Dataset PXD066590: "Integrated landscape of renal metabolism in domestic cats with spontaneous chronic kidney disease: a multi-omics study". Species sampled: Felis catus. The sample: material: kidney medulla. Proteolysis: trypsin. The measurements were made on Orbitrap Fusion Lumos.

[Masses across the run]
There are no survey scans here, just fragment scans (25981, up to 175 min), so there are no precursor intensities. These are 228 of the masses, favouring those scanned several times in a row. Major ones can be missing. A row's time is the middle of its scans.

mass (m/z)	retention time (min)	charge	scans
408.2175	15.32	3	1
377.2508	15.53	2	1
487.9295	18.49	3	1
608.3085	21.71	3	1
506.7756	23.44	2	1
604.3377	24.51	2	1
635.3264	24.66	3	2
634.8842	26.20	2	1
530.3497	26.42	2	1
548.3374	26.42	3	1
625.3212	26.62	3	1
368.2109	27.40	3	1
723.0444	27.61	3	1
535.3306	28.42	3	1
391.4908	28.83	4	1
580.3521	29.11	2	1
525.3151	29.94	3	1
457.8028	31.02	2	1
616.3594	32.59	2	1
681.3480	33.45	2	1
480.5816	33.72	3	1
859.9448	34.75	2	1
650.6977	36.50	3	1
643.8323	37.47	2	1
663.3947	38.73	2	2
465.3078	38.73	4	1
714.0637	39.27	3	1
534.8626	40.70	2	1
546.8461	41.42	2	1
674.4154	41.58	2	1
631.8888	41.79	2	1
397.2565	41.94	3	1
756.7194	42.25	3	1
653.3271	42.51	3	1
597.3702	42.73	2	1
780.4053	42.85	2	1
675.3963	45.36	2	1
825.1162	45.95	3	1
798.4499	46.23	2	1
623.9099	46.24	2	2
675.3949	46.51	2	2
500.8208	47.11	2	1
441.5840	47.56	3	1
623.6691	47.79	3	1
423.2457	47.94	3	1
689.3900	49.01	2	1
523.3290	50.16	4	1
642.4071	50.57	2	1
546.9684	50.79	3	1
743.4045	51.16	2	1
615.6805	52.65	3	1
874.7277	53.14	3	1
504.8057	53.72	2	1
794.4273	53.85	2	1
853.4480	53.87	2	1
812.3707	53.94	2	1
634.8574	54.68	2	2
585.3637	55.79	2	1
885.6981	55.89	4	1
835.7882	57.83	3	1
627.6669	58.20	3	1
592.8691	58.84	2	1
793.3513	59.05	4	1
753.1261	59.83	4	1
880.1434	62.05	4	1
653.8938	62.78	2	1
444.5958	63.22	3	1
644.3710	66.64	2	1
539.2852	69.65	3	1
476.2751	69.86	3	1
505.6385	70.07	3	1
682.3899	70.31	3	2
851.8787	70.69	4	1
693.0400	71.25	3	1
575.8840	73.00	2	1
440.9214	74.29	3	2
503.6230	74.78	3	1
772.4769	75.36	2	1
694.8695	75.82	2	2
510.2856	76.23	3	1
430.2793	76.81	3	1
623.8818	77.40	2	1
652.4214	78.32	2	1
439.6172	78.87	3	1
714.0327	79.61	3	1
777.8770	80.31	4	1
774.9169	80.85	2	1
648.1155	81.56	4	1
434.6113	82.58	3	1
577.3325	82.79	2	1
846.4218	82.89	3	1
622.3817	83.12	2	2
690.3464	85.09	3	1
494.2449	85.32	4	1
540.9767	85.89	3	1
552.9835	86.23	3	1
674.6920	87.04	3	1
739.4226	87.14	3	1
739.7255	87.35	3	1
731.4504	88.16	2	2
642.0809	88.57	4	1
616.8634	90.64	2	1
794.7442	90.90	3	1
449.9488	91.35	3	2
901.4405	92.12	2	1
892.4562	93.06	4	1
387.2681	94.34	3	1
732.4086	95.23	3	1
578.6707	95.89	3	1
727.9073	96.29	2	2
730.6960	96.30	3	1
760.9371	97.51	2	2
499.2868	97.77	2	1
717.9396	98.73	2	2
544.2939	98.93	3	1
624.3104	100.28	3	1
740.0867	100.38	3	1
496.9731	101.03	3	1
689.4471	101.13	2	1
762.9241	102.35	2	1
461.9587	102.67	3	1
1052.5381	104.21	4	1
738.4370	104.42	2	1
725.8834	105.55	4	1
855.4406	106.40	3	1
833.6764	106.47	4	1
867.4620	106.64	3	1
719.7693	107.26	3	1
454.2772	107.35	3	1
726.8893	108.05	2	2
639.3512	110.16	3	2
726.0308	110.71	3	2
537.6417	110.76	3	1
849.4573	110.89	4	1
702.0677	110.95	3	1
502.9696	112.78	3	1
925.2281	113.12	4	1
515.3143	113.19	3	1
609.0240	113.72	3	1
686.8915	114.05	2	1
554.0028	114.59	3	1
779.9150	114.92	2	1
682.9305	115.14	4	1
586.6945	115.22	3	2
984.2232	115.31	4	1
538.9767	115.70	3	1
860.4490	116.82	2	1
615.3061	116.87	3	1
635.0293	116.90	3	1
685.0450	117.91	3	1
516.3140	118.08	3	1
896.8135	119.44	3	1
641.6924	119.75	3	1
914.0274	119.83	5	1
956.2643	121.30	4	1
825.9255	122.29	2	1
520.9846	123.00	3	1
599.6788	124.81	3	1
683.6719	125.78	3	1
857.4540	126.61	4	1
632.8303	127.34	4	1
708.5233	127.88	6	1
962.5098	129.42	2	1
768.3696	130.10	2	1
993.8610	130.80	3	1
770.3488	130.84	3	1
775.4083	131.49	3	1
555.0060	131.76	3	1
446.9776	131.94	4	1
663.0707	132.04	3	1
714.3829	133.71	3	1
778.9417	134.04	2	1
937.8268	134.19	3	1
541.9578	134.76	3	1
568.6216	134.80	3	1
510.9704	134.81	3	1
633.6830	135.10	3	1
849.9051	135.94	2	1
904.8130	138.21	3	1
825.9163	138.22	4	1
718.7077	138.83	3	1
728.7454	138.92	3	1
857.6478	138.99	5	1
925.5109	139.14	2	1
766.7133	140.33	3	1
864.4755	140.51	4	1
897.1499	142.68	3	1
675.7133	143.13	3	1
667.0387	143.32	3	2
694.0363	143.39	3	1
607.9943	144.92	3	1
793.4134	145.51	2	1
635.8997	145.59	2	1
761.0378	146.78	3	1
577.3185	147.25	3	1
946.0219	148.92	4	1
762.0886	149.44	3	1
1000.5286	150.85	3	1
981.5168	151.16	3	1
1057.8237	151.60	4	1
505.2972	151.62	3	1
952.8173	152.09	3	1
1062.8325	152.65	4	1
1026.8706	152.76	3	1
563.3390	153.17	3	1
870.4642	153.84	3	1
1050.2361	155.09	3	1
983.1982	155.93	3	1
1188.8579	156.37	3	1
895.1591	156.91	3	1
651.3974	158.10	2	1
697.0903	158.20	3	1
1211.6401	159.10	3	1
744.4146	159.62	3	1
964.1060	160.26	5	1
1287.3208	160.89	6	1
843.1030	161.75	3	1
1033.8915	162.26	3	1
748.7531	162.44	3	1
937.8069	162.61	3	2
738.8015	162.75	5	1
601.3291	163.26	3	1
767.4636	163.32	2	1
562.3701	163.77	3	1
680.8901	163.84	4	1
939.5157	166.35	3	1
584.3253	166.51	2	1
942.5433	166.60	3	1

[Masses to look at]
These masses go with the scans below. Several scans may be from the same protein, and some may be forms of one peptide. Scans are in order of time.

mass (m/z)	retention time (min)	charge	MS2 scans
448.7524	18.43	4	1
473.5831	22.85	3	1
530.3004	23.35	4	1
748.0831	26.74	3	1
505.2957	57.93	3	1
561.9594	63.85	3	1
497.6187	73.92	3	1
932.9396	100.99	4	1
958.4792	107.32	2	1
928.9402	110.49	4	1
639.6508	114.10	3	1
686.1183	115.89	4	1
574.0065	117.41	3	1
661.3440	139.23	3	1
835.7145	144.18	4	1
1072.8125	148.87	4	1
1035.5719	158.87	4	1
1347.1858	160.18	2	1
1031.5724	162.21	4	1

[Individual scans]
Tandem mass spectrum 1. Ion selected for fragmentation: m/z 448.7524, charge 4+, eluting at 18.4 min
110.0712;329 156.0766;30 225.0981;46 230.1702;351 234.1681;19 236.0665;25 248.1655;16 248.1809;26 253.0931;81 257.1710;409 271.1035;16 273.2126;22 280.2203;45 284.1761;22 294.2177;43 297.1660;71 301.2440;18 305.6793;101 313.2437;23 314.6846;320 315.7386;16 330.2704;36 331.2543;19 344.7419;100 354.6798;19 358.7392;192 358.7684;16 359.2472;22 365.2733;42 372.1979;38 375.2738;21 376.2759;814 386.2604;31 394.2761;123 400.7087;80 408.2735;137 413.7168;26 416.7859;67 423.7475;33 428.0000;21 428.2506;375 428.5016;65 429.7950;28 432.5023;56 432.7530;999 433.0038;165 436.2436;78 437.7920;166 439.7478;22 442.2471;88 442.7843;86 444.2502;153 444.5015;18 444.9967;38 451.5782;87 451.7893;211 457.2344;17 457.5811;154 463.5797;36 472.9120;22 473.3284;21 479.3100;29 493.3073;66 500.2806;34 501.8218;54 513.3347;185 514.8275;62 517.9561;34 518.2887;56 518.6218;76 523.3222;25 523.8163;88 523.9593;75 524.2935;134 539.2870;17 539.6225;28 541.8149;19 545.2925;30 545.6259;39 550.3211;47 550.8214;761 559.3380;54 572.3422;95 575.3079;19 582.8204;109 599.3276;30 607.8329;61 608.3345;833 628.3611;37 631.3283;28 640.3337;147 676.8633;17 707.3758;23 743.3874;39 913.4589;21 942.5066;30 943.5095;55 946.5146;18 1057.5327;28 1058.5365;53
Matched peaks: 110.0712 [imm. H] | 230.1702 [intact tag] | 257.1710 [y2^2] | 294.2177 [b1^2] | 305.6793 [y3-H2O^2] | 314.6846 [y3^2] | 358.7392 [b2^2] | 359.2472 [y1-NH3] | 372.1979 [y4^2] | 376.2759 [y1] | 408.2735 [b3^2] | 432.7530 [precursor-CH4SO^4] | 433.0038 [precursor-CH4SO^4 iso1] | 442.7843 [b4-H2O^2] | 444.2502 [precursor-H2O^4] | 444.5015 [precursor-H2O^4 iso1] | 451.7893 [b4^2] | 472.9120 [b8^3] | 513.3347 [y2] | 582.8204 [b6^2] | 628.3611 [y3] | 631.3283 [b7-H2O^2] | 640.3337 [b7^2] | 743.3874 [y4] | 913.4589 [y6-CH4SO]
Candidates:
  [TMT6plex]-K[TMT6plex]EVSM[Oxidation]DDHK[TMT6plex] (0.99)
Protein: Sodium/potassium-transporting ATPase subunit alpha (ATP1A1, A0ABI8A2Q4)

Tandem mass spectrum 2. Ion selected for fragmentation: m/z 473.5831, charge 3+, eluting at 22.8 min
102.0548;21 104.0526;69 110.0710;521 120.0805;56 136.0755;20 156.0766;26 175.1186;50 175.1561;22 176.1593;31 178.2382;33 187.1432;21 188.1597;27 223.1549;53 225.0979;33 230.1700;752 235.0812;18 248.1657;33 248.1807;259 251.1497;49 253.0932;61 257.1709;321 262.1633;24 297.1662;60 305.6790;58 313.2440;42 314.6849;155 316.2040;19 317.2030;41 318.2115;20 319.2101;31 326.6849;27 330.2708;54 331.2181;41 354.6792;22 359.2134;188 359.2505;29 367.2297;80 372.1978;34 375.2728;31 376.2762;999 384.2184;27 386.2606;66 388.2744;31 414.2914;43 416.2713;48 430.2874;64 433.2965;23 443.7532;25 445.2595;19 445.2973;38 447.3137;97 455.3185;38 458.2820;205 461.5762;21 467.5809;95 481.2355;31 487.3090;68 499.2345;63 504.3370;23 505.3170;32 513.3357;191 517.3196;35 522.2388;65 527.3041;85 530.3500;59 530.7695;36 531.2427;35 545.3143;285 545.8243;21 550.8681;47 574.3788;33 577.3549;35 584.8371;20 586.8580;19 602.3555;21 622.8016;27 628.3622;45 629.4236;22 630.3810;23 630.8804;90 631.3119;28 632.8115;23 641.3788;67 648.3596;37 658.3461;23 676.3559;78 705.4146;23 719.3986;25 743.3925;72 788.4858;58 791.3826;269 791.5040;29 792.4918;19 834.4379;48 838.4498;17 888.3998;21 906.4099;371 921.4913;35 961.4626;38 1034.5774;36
Relative to scan 1, this peptide measures about 373.25 Da lighter. Recurring here: scan 1's y1, y2, y2^2, y3, y3^2, y4 and y4^2.
Matched peaks: 102.0548 [imm. E] | 104.0526 [imm. M] | 110.0710 [imm. H] | 225.0979 [internal DH-CO] | 230.1700 [intact tag] | 253.0932 [internal DH] | 257.1709 [y2^2] | 305.6790 [y3-H2O^2] | 314.6849 [y3^2] | 331.2181 [a1] | 359.2134 [b1] | 359.2505 [y1-NH3] | 372.1978 [y4^2] | 376.2762 [y1] | 430.2874 [a2] | 458.2820 [b2] | 467.5809 [precursor-H2O^3] | 481.2355 [y6^2] | 513.3357 [y2] | 517.3196 [a3] | 522.2388 [b7^2] | 527.3041 [b3-H2O] | 530.7695 [y7^2] | 545.3143 [b3] | 628.3622 [y3] | 648.3596 [a4] | 658.3461 [b4-H2O] | 676.3559 [b4] | 743.3925 [y4] | 791.3826 [b5] | 888.3998 [b6-H2O] | 906.4099 [b6] | 961.4626 [y6]
Candidates:
  [TMT6plex]-EVSMDDHK[TMT6plex] (0.99)
Protein: Sodium/potassium-transporting ATPase subunit alpha (ATP1A1, A0ABI8A2Q4)

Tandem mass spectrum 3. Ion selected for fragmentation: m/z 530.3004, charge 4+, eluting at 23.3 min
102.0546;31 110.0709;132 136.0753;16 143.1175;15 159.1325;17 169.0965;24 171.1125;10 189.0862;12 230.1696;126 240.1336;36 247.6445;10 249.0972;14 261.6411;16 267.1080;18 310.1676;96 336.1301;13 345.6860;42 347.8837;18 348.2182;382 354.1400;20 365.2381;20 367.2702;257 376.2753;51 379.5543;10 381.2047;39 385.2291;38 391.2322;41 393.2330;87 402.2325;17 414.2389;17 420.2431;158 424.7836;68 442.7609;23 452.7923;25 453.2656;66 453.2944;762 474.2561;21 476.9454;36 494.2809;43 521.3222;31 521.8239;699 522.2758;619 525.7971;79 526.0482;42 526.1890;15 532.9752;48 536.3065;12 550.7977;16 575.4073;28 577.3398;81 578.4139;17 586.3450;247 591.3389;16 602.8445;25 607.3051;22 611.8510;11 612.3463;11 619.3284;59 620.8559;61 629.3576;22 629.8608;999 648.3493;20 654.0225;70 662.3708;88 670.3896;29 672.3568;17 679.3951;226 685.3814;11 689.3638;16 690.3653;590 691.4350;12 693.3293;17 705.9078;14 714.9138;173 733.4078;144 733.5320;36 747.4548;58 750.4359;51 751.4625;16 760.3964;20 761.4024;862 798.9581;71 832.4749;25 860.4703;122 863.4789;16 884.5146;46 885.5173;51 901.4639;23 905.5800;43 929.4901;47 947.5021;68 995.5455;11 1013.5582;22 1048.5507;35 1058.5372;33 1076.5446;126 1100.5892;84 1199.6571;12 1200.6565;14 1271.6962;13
Matched peaks: 102.0546 [imm. E] | 110.0709 [imm. H] | 136.0753 [imm. Y] | 143.1175 [internal AV-CO] | 169.0965 [internal PA] | 171.1125 [internal AV] | 230.1696 [intact tag] | 240.1336 [internal PAA] | 249.0972 [internal EH-H2O] | 267.1080 [internal EH] | 336.1301 [internal SEH-H2O] | 348.2182 [y5^3] | 354.1400 [internal SEH] | 365.2381 [a1] | 367.2702 [y2^2] | 376.2753 [y1] | 391.2322 [y6^3] | 393.2330 [b1] | 420.2431 [y7^3] | 424.7836 [y3^2] | 453.2656 [y8^3] | 453.2944 [y4^2] | 476.9454 [y9^3] | 494.2809 [a2] | 521.8239 [y5^2] | 522.2758 [b2] | 525.7971 [precursor-H2O^4] | 526.0482 [precursor-NH3^4] | 532.9752 [y11^3] | 577.3398 [y6-H2O^2] | 586.3450 [y6^2] | 591.3389 [a3] | 607.3051 [b9^2] | 619.3284 [b3] | 620.8559 [y7-H2O^2] | 629.8608 [y7^2] | 662.3708 [a4] | 670.3896 [y8-H2O^2] | 672.3568 [b4-H2O] | 679.3951 [y8^2] | 690.3653 [b4] | 693.3293 [b11^2] | 705.9078 [y9-H2O^2] | 714.9138 [y9^2] | 733.4078 [a5] | 733.5320 [y2] | 750.4359 [y10^2] | 761.4024 [b5] | 798.9581 [y11^2] | 832.4749 [a6] | 860.4703 [b6] | 863.4789 [y12^2] | 905.5800 [y4] | 929.4901 [b7-H2O] | 947.5021 [b7] | 1048.5507 [a8] | 1058.5372 [b8-H2O] | 1076.5446 [b8]
Candidates:
  [TMT6plex]-YEPAAVSEHGDK[TMT6plex]K[TMT6plex] (0.99)
Protein: Sodium/potassium-transporting ATPase subunit alpha (ATP1A1, A0ABI8A2Q4)

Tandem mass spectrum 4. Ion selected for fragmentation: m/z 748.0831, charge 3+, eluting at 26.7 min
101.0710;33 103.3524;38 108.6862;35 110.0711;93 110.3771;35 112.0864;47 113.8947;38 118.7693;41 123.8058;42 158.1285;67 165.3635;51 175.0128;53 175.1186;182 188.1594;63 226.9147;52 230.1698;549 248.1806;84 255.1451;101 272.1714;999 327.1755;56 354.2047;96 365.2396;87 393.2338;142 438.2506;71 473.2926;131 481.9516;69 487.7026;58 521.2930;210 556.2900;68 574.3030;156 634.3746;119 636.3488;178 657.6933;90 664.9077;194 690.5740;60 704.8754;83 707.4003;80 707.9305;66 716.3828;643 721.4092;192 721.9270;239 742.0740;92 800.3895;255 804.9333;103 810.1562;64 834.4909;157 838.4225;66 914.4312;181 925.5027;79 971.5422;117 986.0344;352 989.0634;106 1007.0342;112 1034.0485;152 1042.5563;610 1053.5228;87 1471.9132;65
Matched peaks: 101.0710 [imm. Q] | 110.0711 [imm. H] | 112.0864 [imm. R-NH3] | 175.1186 [y1] | 230.1698 [intact tag] | 255.1451 [y2-NH3] | 272.1714 [y2] | 365.2396 [a1] | 393.2338 [b1] | 521.2930 [b2] | 634.3746 [b3] | 636.3488 [y9^2] | 664.9077 [b7^2] | 704.8754 [y10^2] | 721.4092 [b4] | 721.9270 [b8^2] | 742.0740 [precursor-H2O^3] | 800.3895 [y7] | 804.9333 [y12^2] | 834.4909 [b5] | 914.4312 [y8] | 925.5027 [y14^2] | 971.5422 [b6] | 986.0344 [b13^2]
Candidates:
  [TMT6plex]-YQLSIHK[TMT6plex]NPNTSEPR (0.99)
Protein: Sodium/potassium-transporting ATPase subunit alpha (ATP1A1, A0ABI8A2Q4)

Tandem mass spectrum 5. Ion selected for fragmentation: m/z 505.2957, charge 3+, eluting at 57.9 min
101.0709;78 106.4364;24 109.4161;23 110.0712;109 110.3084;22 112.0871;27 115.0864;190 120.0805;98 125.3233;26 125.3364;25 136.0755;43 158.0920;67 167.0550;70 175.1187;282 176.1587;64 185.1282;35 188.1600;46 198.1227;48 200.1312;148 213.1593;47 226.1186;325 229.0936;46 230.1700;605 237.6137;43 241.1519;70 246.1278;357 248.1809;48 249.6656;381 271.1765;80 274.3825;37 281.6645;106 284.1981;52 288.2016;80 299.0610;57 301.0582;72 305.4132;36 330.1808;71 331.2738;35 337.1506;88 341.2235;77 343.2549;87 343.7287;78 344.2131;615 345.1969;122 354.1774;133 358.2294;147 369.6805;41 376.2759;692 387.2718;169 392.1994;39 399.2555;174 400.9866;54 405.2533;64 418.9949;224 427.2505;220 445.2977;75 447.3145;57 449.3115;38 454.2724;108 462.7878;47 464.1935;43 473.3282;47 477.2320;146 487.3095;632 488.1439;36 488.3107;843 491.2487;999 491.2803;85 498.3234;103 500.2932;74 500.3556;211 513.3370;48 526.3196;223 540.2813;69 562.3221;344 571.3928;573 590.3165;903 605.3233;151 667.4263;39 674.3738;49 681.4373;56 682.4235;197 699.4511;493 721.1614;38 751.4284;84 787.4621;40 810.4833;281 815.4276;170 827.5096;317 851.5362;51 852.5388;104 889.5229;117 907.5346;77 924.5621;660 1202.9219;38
Matched peaks: 101.0709 [imm. Q] | 112.0871 [imm. R-NH3] | 158.0920 [y1-NH3] | 175.1187 [y1] | 185.1282 [internal AL] | 198.1227 [internal PQ-CO] | 213.1593 [internal LV] | 226.1186 [internal PQ] | 230.1700 [intact tag] | 271.1765 [y2-NH3] | 284.1981 [internal ALV] | 288.2016 [y2] | 344.2131 [b1] | 354.1774 [internal PQQ] | 387.2718 [y3] | 427.2505 [b2-CH4SO] | 454.2724 [y8-NH3^2] | 462.7878 [y8^2] | 491.2487 [b2] | 500.3556 [y4] | 526.3196 [b3-CH4SO] | 562.3221 [a3] | 571.3928 [y5] | 590.3165 [b3] | 682.4235 [y6-NH3] | 699.4511 [y6] | 751.4284 [b5-CH4SO] | 810.4833 [y7-NH3] | 815.4276 [b5] | 827.5096 [y7] | 907.5346 [y8-NH3] | 924.5621 [y8]
Candidates:
  [TMT6plex]-NM[Oxidation]VPQQALVIR (0.99)
Protein: Sodium/potassium-transporting ATPase subunit alpha (ATP1A1, A0ABI8A2Q4)

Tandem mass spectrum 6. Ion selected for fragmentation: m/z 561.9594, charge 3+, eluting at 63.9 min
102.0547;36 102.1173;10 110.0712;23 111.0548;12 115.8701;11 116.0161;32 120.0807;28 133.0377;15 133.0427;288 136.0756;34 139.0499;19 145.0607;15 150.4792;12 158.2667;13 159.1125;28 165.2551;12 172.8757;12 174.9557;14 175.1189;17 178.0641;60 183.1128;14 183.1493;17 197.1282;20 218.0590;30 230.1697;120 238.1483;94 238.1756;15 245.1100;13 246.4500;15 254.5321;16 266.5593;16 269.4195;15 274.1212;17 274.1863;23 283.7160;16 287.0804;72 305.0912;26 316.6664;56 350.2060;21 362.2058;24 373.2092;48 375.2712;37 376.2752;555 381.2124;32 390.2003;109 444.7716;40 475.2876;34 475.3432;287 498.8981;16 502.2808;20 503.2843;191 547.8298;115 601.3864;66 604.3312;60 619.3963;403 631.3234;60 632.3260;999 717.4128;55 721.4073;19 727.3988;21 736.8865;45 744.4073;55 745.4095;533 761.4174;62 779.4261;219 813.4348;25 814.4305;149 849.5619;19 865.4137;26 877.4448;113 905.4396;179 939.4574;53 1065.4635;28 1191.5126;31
Matched peaks: 102.0547 [imm. E] | 133.0427 [imm. C(cam)] | 145.0607 [internal GS] | 218.0590 [internal C[Carbamidomethyl]G] | 230.1697 [intact tag] | 238.1756 [y2^2] | 274.1212 [internal LC[Carbamidomethyl]] | 287.0804 [internal C[Carbamidomethyl]GS-H2O] | 305.0912 [internal C[Carbamidomethyl]GS] | 362.2058 [a1] | 376.2752 [y1] | 381.2124 [y5-H2O^2] | 390.2003 [b1] | 475.2876 [a2] | 475.3432 [y2] | 503.2843 [b2] | 601.3864 [y4-H2O] | 604.3312 [a3] | 619.3963 [y4] | 632.3260 [b3] | 717.4128 [a4] | 727.3988 [b4-H2O] | 745.4095 [b4] | 761.4174 [y5-H2O] | 779.4261 [y5] | 877.4448 [a5] | 905.4396 [b5] | 939.4574 [y6] | 1065.4635 [b6] | 1191.5126 [b8-H2O]
Candidates:
  [TMT6plex]-C[Carbamidomethyl]IELC[Carbamidomethyl]C[Carbamidomethyl]GSVK[TMT6plex] (0.99)
Protein: Sodium/potassium-transporting ATPase subunit alpha (ATP1A1, A0ABI8A2Q4)

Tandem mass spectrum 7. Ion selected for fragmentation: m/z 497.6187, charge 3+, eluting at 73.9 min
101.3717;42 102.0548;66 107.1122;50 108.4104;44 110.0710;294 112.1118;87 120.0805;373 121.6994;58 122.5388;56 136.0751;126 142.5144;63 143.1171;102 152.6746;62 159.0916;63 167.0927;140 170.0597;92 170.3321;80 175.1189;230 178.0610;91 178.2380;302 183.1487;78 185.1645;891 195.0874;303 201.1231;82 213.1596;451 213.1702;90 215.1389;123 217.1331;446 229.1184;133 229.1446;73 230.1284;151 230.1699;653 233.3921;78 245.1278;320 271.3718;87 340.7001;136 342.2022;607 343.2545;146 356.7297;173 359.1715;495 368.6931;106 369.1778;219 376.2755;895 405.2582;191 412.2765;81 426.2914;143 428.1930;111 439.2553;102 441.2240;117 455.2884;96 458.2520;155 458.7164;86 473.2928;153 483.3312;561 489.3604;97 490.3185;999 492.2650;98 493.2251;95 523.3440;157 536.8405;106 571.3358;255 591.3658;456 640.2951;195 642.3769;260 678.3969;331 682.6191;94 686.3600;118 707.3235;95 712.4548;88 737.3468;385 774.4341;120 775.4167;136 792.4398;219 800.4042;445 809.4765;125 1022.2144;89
Matched peaks: 102.0548 [imm. E] | 120.0805 [imm. F] | 185.1645 [a2] | 213.1596 [b2] | 230.1699 [intact tag] | 342.2022 [b3] | 359.1715 [internal PFN] | 376.2755 [y1] | 439.2553 [internal VEIP] | 455.2884 [b4] | 473.2928 [y2-NH3] | 490.3185 [y2] | 591.3658 [y3] | 678.3969 [y4] | 774.4341 [y5-H2O] | 775.4167 [y5-NH3] | 792.4398 [y5]
Candidates:
  IVEIPFNSTNK[TMT6plex] (0.99)
Protein: Sodium/potassium-transporting ATPase subunit alpha (ATP1A1, A0ABI8A2Q4)

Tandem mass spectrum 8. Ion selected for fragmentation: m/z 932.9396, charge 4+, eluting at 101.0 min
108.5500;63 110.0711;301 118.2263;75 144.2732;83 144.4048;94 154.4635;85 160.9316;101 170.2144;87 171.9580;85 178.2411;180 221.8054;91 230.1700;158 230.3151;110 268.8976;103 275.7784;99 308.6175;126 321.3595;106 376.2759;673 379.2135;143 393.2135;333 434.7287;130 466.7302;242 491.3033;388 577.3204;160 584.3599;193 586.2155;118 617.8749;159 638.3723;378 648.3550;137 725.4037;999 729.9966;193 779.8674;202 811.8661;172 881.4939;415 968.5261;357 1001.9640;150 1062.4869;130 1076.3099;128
Matched peaks: 110.0711 [imm. H] | 230.1700 [intact tag] | 376.2759 [y1] | 393.2135 [b5^2] | 466.7302 [b6^2] | 491.3033 [y2] | 577.3204 [b3] | 584.3599 [b4-CH4SO] | 638.3723 [y3] | 648.3550 [b4] | 725.4037 [y4] | 729.9966 [b16^3] | 811.8661 [b11^2] | 881.4939 [y6] | 968.5261 [y7]
Candidates:
  [TMT6plex]-M[Oxidation]TVAHM[Oxidation]WFDNQIHEADTTENQSGVSFDK[TMT6plex] (0.90)
Protein: Sodium/potassium-transporting ATPase subunit alpha (ATP1A1, A0ABI8A2Q4)

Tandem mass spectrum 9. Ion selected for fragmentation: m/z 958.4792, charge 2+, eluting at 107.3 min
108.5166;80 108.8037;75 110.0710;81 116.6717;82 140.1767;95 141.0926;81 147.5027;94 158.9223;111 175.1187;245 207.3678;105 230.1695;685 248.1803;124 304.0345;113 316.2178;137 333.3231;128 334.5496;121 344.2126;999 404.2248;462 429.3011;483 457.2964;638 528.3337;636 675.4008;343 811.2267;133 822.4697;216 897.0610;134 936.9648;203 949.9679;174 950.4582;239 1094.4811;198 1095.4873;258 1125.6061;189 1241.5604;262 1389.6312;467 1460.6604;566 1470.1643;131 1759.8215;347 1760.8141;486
Matched peaks: 175.1187 [y1] | 230.1695 [intact tag] | 316.2178 [a1] | 344.2126 [b1] | 404.2248 [y4] | 429.3011 [a2] | 457.2964 [b2] | 528.3337 [b3] | 675.4008 [b4] | 822.4697 [b5] | 949.9679 [precursor-NH3^2] | 1094.4811 [y10] | 1095.4873 [y10 iso1] | 1241.5604 [y11]
Candidates:
  [TMT6plex]-NIAFFSTNC[Carbamidomethyl]VEGTAR (0.99)
Protein: Sodium/potassium-transporting ATPase subunit alpha (ATP1A1, A0ABI8A2Q4)

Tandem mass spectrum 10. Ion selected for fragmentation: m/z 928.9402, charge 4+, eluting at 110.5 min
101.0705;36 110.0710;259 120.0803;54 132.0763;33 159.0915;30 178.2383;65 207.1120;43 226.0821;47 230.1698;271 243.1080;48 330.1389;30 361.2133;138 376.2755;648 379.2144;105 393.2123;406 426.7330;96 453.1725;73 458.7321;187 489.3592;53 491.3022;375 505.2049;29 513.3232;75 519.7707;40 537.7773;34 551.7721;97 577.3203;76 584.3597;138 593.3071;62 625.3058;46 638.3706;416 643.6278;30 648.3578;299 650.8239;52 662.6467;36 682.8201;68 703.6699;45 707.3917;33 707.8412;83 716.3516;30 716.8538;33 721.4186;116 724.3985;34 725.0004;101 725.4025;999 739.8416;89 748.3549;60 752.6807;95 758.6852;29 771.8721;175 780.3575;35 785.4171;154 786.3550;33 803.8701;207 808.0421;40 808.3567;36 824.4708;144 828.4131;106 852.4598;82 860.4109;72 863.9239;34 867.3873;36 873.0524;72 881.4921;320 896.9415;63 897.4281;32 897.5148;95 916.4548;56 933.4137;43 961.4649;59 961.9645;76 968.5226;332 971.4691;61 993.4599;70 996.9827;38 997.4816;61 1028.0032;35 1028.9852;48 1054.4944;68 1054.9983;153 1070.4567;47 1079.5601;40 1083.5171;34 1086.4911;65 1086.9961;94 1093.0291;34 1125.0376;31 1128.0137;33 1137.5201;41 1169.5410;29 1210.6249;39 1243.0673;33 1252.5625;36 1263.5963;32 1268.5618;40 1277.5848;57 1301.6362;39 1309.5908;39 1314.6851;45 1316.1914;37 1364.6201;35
Against scan 8, this peptide measures about 16.00 Da lighter. Recurring here: that scan's b4, b5^2, y1, y2, y3, y4, y6 and y7. Shifted by that mass, divided by the ion's charge: scan 8's b6^2 to 458.7321, b11^2 to 803.8701.
Matched peaks: 101.0705 [imm. Q] | 110.0710 [imm. H] | 120.0803 [imm. F] | 159.0915 [imm. W] | 230.1698 [intact tag] | 243.1080 [internal NQ] | 330.1389 [internal NQS] | 376.2755 [y1] | 393.2123 [b5^2] | 453.1725 [internal HEAD] | 458.7321 [b6^2] | 491.3022 [y2] | 505.2049 [internal FDNQ] | 513.3232 [b3-CH4SO] | 551.7721 [b7^2] | 577.3203 [b3] | 584.3597 [b4-CH4SO] | 625.3058 [b8^2] | 638.3706 [y3] | 648.3578 [b4] | 662.6467 [b14^3] | 682.8201 [b9^2] | 707.3917 [y4-H2O] | 721.4186 [b5-CH4SO] | 725.4025 [y4] | 739.8416 [b10^2] | 785.4171 [b5] | 803.8701 [b11^2] | 824.4708 [y5] | 852.4598 [b6-CH4SO] | 860.4109 [b12^2] | 873.0524 [b20^3] | 881.4921 [y6] | 916.4548 [b6] | 968.5226 [y7] | 993.4599 [b14^2] | 1028.9852 [b15^2] | 1079.5601 [y8-NH3] | 1086.4911 [b16^2] | 1086.9961 [b16^2 iso1] | 1128.0137 [b17-H2O^2] | 1210.6249 [y9] | 1243.0673 [b19-H2O^2] | 1364.6201 [b9]
Candidates:
  [TMT6plex]-M[Oxidation]TVAHMWFDNQIHEADTTENQSGVSFDK[TMT6plex] (0.99)
Protein: Sodium/potassium-transporting ATPase subunit alpha (ATP1A1, A0ABI8A2Q4)

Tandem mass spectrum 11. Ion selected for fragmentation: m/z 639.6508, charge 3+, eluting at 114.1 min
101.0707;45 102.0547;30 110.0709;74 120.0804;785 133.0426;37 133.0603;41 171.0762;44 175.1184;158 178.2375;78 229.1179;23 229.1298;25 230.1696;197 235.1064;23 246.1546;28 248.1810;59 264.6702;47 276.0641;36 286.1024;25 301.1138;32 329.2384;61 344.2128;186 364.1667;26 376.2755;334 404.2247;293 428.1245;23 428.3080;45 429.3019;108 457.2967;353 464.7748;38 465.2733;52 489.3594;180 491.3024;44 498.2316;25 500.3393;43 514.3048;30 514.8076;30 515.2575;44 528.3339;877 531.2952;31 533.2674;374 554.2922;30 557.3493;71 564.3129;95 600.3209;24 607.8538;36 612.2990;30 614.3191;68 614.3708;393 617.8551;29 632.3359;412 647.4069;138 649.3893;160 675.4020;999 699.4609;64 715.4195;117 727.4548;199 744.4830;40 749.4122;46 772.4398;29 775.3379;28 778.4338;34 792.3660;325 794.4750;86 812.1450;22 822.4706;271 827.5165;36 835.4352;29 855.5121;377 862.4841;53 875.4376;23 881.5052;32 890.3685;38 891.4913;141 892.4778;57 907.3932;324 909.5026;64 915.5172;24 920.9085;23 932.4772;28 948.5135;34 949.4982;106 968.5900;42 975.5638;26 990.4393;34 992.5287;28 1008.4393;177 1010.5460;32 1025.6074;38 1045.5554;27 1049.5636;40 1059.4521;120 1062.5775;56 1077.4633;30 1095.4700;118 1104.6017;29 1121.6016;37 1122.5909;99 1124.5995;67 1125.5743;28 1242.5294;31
Relative to scan 9, this peptide measures about 0.99 Da heavier. The peaks in common include that scan's b1, b2, b3, b4, b5, y1 and y4. Moved by the same mass: that scan's y10 to 1095.4700, y11 to 1242.5294.
Matched peaks: 102.0547 [imm. E] | 120.0804 [imm. F] | 133.0426 [imm. C(cam)] | 175.1184 [y1] | 229.1179 [internal VE] | 229.1298 [y2-NH3] | 230.1696 [intact tag] | 235.1064 [internal FS] | 246.1546 [y2] | 276.0641 [internal N[Deamidated]C[Carbamidomethyl]] | 344.2128 [b1] | 404.2247 [y4] | 429.3019 [a2] | 457.2967 [b2] | 500.3393 [a3] | 515.2575 [y5-H2O] | 528.3339 [b3] | 533.2674 [y5] | 614.3191 [y6-H2O] | 632.3359 [y6] | 647.4069 [a4] | 675.4020 [b4] | 775.3379 [y7-NH3] | 792.3660 [y7] | 794.4750 [a5] | 822.4706 [b5] | 881.5052 [a6] | 890.3685 [y8-NH3] | 891.4913 [b6-H2O] | 892.4778 [b6-NH3] | 907.3932 [y8] | 909.5026 [b6] | 1008.4393 [y9] | 1010.5460 [b7] | 1077.4633 [y10-H2O] | 1095.4700 [y10] | 1125.5743 [b8] | 1242.5294 [y11]
Candidates:
  [TMT6plex]-NIAFFSTN[Deamidated]C[Carbamidomethyl]VEGTAR (0.99)
Protein: Sodium/potassium-transporting ATPase subunit alpha (ATP1A1, A0ABI8A2Q4)

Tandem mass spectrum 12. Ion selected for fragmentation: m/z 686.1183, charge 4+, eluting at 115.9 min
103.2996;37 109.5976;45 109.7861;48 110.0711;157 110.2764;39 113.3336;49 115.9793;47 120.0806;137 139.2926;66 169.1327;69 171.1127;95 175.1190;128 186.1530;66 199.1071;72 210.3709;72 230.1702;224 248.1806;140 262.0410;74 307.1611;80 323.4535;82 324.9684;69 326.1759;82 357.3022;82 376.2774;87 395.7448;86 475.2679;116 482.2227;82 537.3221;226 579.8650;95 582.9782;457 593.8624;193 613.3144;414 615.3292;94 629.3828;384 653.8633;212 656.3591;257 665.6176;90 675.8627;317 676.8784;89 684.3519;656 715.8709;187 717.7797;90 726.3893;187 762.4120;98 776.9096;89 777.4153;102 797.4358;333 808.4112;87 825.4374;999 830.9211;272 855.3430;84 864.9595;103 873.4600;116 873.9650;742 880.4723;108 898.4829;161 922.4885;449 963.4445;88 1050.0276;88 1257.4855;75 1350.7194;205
Matched peaks: 120.0806 [imm. F] | 171.1127 [internal TP-CO] | 175.1190 [y1] | 199.1071 [internal TP] | 230.1702 [intact tag] | 482.2227 [y3] | 582.9782 [y12^3] | 613.3144 [b4] | 615.3292 [y13^3] | 656.3591 [a5] | 675.8627 [y8^2] | 684.3519 [b5] | 726.3893 [y9^2] | 776.9096 [y10^2] | 777.4153 [y10^2 iso1] | 797.4358 [b6] | 825.4374 [y11^2] | 864.9595 [y12-H2O^2] | 873.9650 [y12^2] | 880.4723 [b7-H2O] | 898.4829 [b7] | 922.4885 [y13^2] | 1350.7194 [y8]
Candidates:
  [TMT6plex]-DGPNALTPPPTTPEWVK[TMT6plex]FC[Carbamidomethyl]R (0.99)
Protein: Sodium/potassium-transporting ATPase subunit alpha (ATP1A1, A0ABI8A2Q4)

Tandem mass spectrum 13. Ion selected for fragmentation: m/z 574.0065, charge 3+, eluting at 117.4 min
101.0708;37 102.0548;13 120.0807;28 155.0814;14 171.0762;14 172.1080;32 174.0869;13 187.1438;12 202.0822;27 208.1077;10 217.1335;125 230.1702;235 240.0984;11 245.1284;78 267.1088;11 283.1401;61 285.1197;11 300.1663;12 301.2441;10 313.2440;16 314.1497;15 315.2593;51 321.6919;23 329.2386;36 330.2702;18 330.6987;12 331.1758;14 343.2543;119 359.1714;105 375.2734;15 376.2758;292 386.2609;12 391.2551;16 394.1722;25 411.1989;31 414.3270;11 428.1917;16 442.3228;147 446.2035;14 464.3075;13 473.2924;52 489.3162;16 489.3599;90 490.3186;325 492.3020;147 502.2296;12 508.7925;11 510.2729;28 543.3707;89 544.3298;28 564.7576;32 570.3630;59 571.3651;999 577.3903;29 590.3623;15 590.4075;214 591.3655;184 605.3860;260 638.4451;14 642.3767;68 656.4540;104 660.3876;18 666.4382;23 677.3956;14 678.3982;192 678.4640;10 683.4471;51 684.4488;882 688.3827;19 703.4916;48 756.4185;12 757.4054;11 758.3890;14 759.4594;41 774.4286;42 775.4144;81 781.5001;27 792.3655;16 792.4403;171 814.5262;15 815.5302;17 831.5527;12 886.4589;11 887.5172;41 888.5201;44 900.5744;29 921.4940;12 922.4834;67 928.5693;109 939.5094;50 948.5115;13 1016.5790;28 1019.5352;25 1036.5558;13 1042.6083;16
Compared with scan 7, the neutral mass is about 229.16 Da heavier. Shared peaks include that scan's y1, y2, y3, y4 and y5. Shifted by that mass: that scan's b2 to 442.3228, b3 to 571.3651, b4 to 684.4488.
Matched peaks: 102.0548 [imm. E] | 120.0807 [imm. F] | 174.0869 [internal NS-CO] | 202.0822 [internal NS] | 217.1335 [internal PF-CO] | 230.1702 [intact tag] | 245.1284 [internal PF] | 315.2593 [a1] | 330.6987 [y4-H2O^2] | 343.2543 [b1] | 359.1714 [internal PFN] | 376.2758 [y1] | 414.3270 [a2] | 442.3228 [b2] | 446.2035 [internal PFNS] | 473.2924 [y2-NH3] | 490.3186 [y2] | 510.2729 [y7-NH3^2] | 543.3707 [a3] | 571.3651 [b3] | 591.3655 [y3] | 656.4540 [a4] | 660.3876 [y4-H2O] | 666.4382 [b4-H2O] | 678.3982 [y4] | 684.4488 [b4] | 774.4286 [y5-H2O] | 775.4144 [y5-NH3] | 781.5001 [b5] | 792.4403 [y5] | 900.5744 [a6] | 921.4940 [y6-H2O] | 922.4834 [y6-NH3] | 928.5693 [b6] | 939.5094 [y6] | 1019.5352 [y7-NH3] | 1036.5558 [y7] | 1042.6083 [b7]
Candidates:
  [TMT6plex]-IVEIPFNSTNK[TMT6plex] (0.99)
Protein: Sodium/potassium-transporting ATPase subunit alpha (ATP1A1, A0ABI8A2Q4)

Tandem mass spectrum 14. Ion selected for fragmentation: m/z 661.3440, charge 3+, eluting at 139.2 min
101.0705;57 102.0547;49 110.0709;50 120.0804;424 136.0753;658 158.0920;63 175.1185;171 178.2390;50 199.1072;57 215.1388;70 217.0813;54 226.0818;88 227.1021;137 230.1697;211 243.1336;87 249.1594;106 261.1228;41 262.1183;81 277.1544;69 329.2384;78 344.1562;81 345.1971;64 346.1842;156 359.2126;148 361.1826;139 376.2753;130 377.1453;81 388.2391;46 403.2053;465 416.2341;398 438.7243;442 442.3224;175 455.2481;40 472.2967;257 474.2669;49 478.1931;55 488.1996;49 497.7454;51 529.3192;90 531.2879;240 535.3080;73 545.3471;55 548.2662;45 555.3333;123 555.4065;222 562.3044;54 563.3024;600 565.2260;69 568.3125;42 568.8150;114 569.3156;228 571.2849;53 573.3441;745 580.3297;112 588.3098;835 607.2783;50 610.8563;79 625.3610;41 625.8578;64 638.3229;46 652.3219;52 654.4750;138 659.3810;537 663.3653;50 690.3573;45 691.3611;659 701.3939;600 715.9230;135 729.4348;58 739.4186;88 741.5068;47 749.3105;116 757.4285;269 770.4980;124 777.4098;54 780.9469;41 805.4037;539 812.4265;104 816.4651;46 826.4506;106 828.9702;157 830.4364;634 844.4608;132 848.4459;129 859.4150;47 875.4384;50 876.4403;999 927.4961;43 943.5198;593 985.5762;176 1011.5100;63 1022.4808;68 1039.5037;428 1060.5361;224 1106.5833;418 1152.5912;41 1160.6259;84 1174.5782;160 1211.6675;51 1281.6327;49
Matched peaks: 101.0705 [imm. Q] | 102.0547 [imm. E] | 120.0804 [imm. F] | 136.0753 [imm. Y] | 158.0920 [y1-NH3] | 175.1185 [y1] | 215.1388 [internal LE-CO] | 230.1697 [intact tag] | 243.1336 [internal LE] | 249.1594 [internal YL-CO] | 277.1544 [internal YL] | 344.1562 [y3-NH3] | 345.1971 [b1] | 361.1826 [y3] | 388.2391 [a2] | 416.2341 [b2] | 474.2669 [y4] | 531.2879 [y5] | 535.3080 [a3] | 563.3024 [b3] | 571.2849 [y6-NH3] | 588.3098 [y6] | 663.3653 [a4] | 691.3611 [b4] | 701.3939 [y7] | 777.4098 [a5] | 805.4037 [b5] | 812.4265 [y8-H2O] | 830.4364 [y8] | 848.4459 [a6] | 859.4150 [b6-NH3] | 876.4403 [b6] | 943.5198 [y9] | 1011.5100 [a7] | 1022.4808 [b7-NH3] | 1039.5037 [b7] | 1106.5833 [y10] | 1152.5912 [b8] | 1281.6327 [b9]
Candidates:
  [TMT6plex]-DAFQNAYLELGGLGER (0.99)
Protein: Sodium/potassium-transporting ATPase subunit alpha (ATP1A1, A0ABI8A2Q4)

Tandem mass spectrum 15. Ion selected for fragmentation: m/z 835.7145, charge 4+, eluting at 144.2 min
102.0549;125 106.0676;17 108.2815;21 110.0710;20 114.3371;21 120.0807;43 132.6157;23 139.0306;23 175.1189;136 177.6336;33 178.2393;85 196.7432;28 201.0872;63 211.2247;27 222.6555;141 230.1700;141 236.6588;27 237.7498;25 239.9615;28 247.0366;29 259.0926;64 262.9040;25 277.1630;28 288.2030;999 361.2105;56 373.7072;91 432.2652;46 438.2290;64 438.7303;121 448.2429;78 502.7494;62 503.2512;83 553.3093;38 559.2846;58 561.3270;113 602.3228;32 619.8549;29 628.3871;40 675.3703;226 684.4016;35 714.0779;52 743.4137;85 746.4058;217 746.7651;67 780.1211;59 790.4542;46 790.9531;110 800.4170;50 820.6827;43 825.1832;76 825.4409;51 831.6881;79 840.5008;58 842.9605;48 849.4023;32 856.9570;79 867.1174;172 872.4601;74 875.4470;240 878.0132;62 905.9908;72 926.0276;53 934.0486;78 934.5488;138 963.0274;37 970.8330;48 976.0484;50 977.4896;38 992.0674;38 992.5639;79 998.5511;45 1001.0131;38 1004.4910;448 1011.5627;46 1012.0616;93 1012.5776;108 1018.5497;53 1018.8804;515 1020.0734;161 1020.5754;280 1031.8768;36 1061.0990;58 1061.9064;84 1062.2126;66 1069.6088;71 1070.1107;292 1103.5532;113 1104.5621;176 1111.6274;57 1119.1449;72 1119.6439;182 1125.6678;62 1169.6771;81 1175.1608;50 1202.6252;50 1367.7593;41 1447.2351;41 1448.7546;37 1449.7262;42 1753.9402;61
Matched peaks: 102.0549 [imm. E] | 175.1189 [y1] | 230.1700 [intact tag] | 288.2030 [y2] | 361.2105 [b1] | 448.2429 [b2] | 553.3093 [y5-H2O] | 561.3270 [b3] | 675.3703 [b4] | 684.4016 [y6] | 746.4058 [b5] | 840.5008 [y7] | 875.4470 [b6] | 934.0486 [y15^2] | 934.5488 [y15^2 iso1] | 1004.4910 [b7] | 1011.5627 [y17-NH3^2] | 1012.0616 [y17-NH3^2 iso1] | 1020.0734 [y17^2] | 1020.5754 [y17^2 iso1] | 1061.0990 [y18-NH3^2] | 1069.6088 [y18^2] | 1103.5532 [b8] | 1119.1449 [y19^2] | 1119.6439 [y19^2 iso1] | 1202.6252 [b9]
Candidates:
  [TMT6plex]-MSINAEEVVVGDLVEVK[TMT6plex]GGDRIPADLR (0.99)
Protein: Sodium/potassium-transporting ATPase subunit alpha (ATP1A1, A0ABI8A2Q4)

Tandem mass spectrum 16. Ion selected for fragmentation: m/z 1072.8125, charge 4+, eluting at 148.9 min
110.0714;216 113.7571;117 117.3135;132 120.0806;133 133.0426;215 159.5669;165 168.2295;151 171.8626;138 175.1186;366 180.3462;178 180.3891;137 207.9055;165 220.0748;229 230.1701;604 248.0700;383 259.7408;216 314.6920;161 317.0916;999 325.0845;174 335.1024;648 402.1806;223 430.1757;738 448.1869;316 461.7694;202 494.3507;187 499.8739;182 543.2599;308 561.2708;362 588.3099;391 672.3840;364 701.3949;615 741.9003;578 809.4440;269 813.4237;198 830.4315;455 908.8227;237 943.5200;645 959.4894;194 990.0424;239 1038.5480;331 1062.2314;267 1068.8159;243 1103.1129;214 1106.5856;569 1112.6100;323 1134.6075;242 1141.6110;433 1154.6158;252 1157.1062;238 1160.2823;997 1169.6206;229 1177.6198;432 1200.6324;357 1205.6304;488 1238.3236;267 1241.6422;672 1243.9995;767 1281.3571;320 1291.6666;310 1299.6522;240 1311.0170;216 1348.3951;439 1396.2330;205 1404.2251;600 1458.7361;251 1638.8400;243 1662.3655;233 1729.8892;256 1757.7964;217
Compared with scan 14, this peptide measures about 2306.21 Da heavier. Recurring here: scan 14's y1, y6, y7, y8, y9 and y10.
Matched peaks: 110.0714 [imm. H] | 120.0806 [imm. F] | 133.0426 [a1] | 175.1186 [y1] | 220.0748 [a2] | 230.1701 [intact tag] | 248.0700 [b2] | 317.0916 [b3-H2O] | 335.1024 [b3] | 430.1757 [b4-H2O] | 448.1869 [b4] | 543.2599 [b5-H2O] | 561.2708 [b5] | 588.3099 [y6] | 672.3840 [internal GK[TMT6plex]EQ] | 701.3949 [y7] | 741.9003 [b11^2] | 830.4315 [y8] | 943.5200 [y9] | 1106.5856 [y10] | 1177.6198 [y11] | 1205.6304 [y28^3] | 1291.6666 [y12] | 1458.7361 [y24-H2O^2] | 1729.8892 [b26^2]
Candidates:
  C[Carbamidomethyl]SSILLHGK[TMT6plex]EQPLDEELK[TMT6plex]DAFQNAYLELGGLGER (0.90)
Protein: Sodium/potassium-transporting ATPase subunit alpha (ATP1A1, A0ABI8A2Q4)

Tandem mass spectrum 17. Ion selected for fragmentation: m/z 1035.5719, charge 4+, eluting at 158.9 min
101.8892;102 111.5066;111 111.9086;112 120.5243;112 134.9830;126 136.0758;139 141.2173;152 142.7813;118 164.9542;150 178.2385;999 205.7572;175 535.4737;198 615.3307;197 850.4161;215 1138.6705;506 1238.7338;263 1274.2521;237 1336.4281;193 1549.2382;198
Matched peaks: 615.3307 [b4] | 1138.6705 [y16^2] | 1238.7338 [y18^2] | 1274.2521 [y19^2]
Candidates:
  [TMT6plex]-QAADM[Oxidation]ILLDDNFASIVTGVEEGRLIFDNLK[TMT6plex]K[TMT6plex] (0.60)
  something else (0.40)
Protein: Sodium/potassium-transporting ATPase subunit alpha (ATP1A1, A0ABI8A2Q4), if the peptide is right

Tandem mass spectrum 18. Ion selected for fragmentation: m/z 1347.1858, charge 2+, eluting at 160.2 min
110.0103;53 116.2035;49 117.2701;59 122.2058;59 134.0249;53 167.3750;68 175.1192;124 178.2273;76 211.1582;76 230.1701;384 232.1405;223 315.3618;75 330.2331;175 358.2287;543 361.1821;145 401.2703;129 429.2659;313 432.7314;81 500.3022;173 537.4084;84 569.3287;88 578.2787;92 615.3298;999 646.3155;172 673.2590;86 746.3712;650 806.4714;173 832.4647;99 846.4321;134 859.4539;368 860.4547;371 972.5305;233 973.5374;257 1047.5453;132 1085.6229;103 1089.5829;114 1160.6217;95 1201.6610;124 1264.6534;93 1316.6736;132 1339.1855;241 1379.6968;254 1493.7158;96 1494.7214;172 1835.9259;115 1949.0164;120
Matched peaks: 175.1192 [y1] | 230.1701 [intact tag] | 232.1405 [y2] | 330.2331 [a1] | 358.2287 [b1] | 361.1821 [y3] | 401.2703 [a2] | 429.2659 [b2] | 500.3022 [b3] | 615.3298 [b4] | 646.3155 [y6] | 746.3712 [b5] | 846.4321 [y8] | 859.4539 [b6] | 860.4547 [b6 iso1] | 972.5305 [b7] | 973.5374 [b7 iso1] | 1085.6229 [b8] | 1264.6534 [y12] | 1493.7158 [y14] | 1494.7214 [y14 iso1]
Candidates:
  [TMT6plex]-QAADMILLDDNFASIVTGVEEGR (0.99)
Protein: Sodium/potassium-transporting ATPase subunit alpha (ATP1A1, A0ABI8A2Q4)

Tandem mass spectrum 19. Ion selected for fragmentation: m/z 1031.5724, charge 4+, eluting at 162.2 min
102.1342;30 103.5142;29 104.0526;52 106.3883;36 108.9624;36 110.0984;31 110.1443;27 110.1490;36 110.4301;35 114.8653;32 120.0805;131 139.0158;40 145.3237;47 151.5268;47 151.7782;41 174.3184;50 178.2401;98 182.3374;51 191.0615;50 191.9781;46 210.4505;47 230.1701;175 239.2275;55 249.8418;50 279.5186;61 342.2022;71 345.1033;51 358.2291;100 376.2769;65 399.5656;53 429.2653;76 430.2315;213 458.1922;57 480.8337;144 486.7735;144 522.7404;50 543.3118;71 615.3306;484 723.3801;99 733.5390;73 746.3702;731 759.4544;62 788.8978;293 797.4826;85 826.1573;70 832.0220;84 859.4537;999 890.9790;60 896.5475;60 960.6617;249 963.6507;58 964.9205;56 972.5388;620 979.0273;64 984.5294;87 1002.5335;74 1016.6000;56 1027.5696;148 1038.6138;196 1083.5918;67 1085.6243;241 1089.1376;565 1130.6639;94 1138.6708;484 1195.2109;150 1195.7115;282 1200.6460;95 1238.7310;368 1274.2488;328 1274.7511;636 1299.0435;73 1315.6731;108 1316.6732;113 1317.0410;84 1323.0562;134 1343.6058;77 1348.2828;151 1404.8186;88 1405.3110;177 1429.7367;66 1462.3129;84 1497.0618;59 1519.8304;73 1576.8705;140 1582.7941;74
Relative to scan 18, this peptide measures about 1429.90 Da heavier. The peaks in common include that scan's b1, b2, b4, b5, b6, b7 and b8.
Matched peaks: 104.0526 [imm. M] | 120.0805 [imm. F] | 230.1701 [intact tag] | 342.2022 [internal LLD] | 345.1033 [internal DDN] | 358.2291 [b1] | 376.2769 [y1] | 429.2653 [b2] | 480.8337 [y4^2] | 615.3306 [b4] | 733.5390 [y2] | 746.3702 [b5] | 759.4544 [y16^3] | 826.1573 [y18^3] | 859.4537 [b6] | 960.6617 [y4] | 972.5388 [b7] | 1038.6138 [y14^2] | 1085.6243 [b8] | 1089.1376 [y15^2] | 1138.6708 [y16^2] | 1195.2109 [y17^2] | 1195.7115 [y17^2 iso1] | 1200.6460 [b9] | 1238.7310 [y18^2] | 1274.2488 [y19^2] | 1274.7511 [y19^2 iso1] | 1315.6731 [b10] | 1316.6732 [b10 iso1] | 1462.3129 [y22^2] | 1519.8304 [y23^2]
Candidates:
  [TMT6plex]-QAADMILLDDNFASIVTGVEEGRLIFDNLK[TMT6plex]K[TMT6plex] (0.99)
Protein: Sodium/potassium-transporting ATPase subunit alpha (ATP1A1, A0ABI8A2Q4)

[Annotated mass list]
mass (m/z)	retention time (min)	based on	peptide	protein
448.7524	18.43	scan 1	[TMT6plex]-K[TMT6plex]EVSM[Oxidation]DDHK[TMT6plex]	ATP1A1
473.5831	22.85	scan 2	[TMT6plex]-EVSMDDHK[TMT6plex]	ATP1A1
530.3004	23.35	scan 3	[TMT6plex]-YEPAAVSEHGDK[TMT6plex]K[TMT6plex]	ATP1A1
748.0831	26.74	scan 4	[TMT6plex]-YQLSIHK[TMT6plex]NPNTSEPR	ATP1A1
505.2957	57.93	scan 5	[TMT6plex]-NM[Oxidation]VPQQALVIR	ATP1A1
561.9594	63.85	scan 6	[TMT6plex]-C[Carbamidomethyl]IELC[Carbamidomethyl]C[Carbamidomethyl]GSVK[TMT6plex]	ATP1A1
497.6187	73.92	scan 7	IVEIPFNSTNK[TMT6plex]	ATP1A1
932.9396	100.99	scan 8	[TMT6plex]-M[Oxidation]TVAHM[Oxidation]WFDNQIHEADTTENQSGVSFDK[TMT6plex]	ATP1A1
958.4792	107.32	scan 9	[TMT6plex]-NIAFFSTNC[Carbamidomethyl]VEGTAR	ATP1A1
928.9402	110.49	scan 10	[TMT6plex]-M[Oxidation]TVAHMWFDNQIHEADTTENQSGVSFDK[TMT6plex]	ATP1A1
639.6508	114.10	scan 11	[TMT6plex]-NIAFFSTN[Deamidated]C[Carbamidomethyl]VEGTAR	ATP1A1
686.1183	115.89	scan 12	[TMT6plex]-DGPNALTPPPTTPEWVK[TMT6plex]FC[Carbamidomethyl]R	ATP1A1
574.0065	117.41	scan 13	[TMT6plex]-IVEIPFNSTNK[TMT6plex]	ATP1A1
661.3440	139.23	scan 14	[TMT6plex]-DAFQNAYLELGGLGER	ATP1A1
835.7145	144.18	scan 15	[TMT6plex]-MSINAEEVVVGDLVEVK[TMT6plex]GGDRIPADLR	ATP1A1
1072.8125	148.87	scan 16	C[Carbamidomethyl]SSILLHGK[TMT6plex]EQPLDEELK[TMT6plex]DAFQNAYLELGGLGER	ATP1A1
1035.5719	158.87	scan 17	[TMT6plex]-QAADM[Oxidation]ILLDDNFASIVTGVEEGRLIFDNLK[TMT6plex]K[TMT6plex] (uncertain)	ATP1A1, if the peptide is right
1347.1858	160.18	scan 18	[TMT6plex]-QAADMILLDDNFASIVTGVEEGR	ATP1A1
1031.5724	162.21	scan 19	[TMT6plex]-QAADMILLDDNFASIVTGVEEGRLIFDNLK[TMT6plex]K[TMT6plex]	ATP1A1

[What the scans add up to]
- Scans 1, 2, 3, 4, 5, 6, 7, 8, 9, 10, 11, 12, 13, 14, 15, 16, 18 and 19: 15 peptides of Sodium/potassium-transporting ATPase subunit alpha (ATP1A1, A0ABI8A2Q4). These scans cover residues 42-54, 67-75, 105-124, 193-203, 208-234, 271-285, 416-443, 489-498, 507-532, 548-581 and 774-804 of its 1075 residues. Scan 17 may belong here too.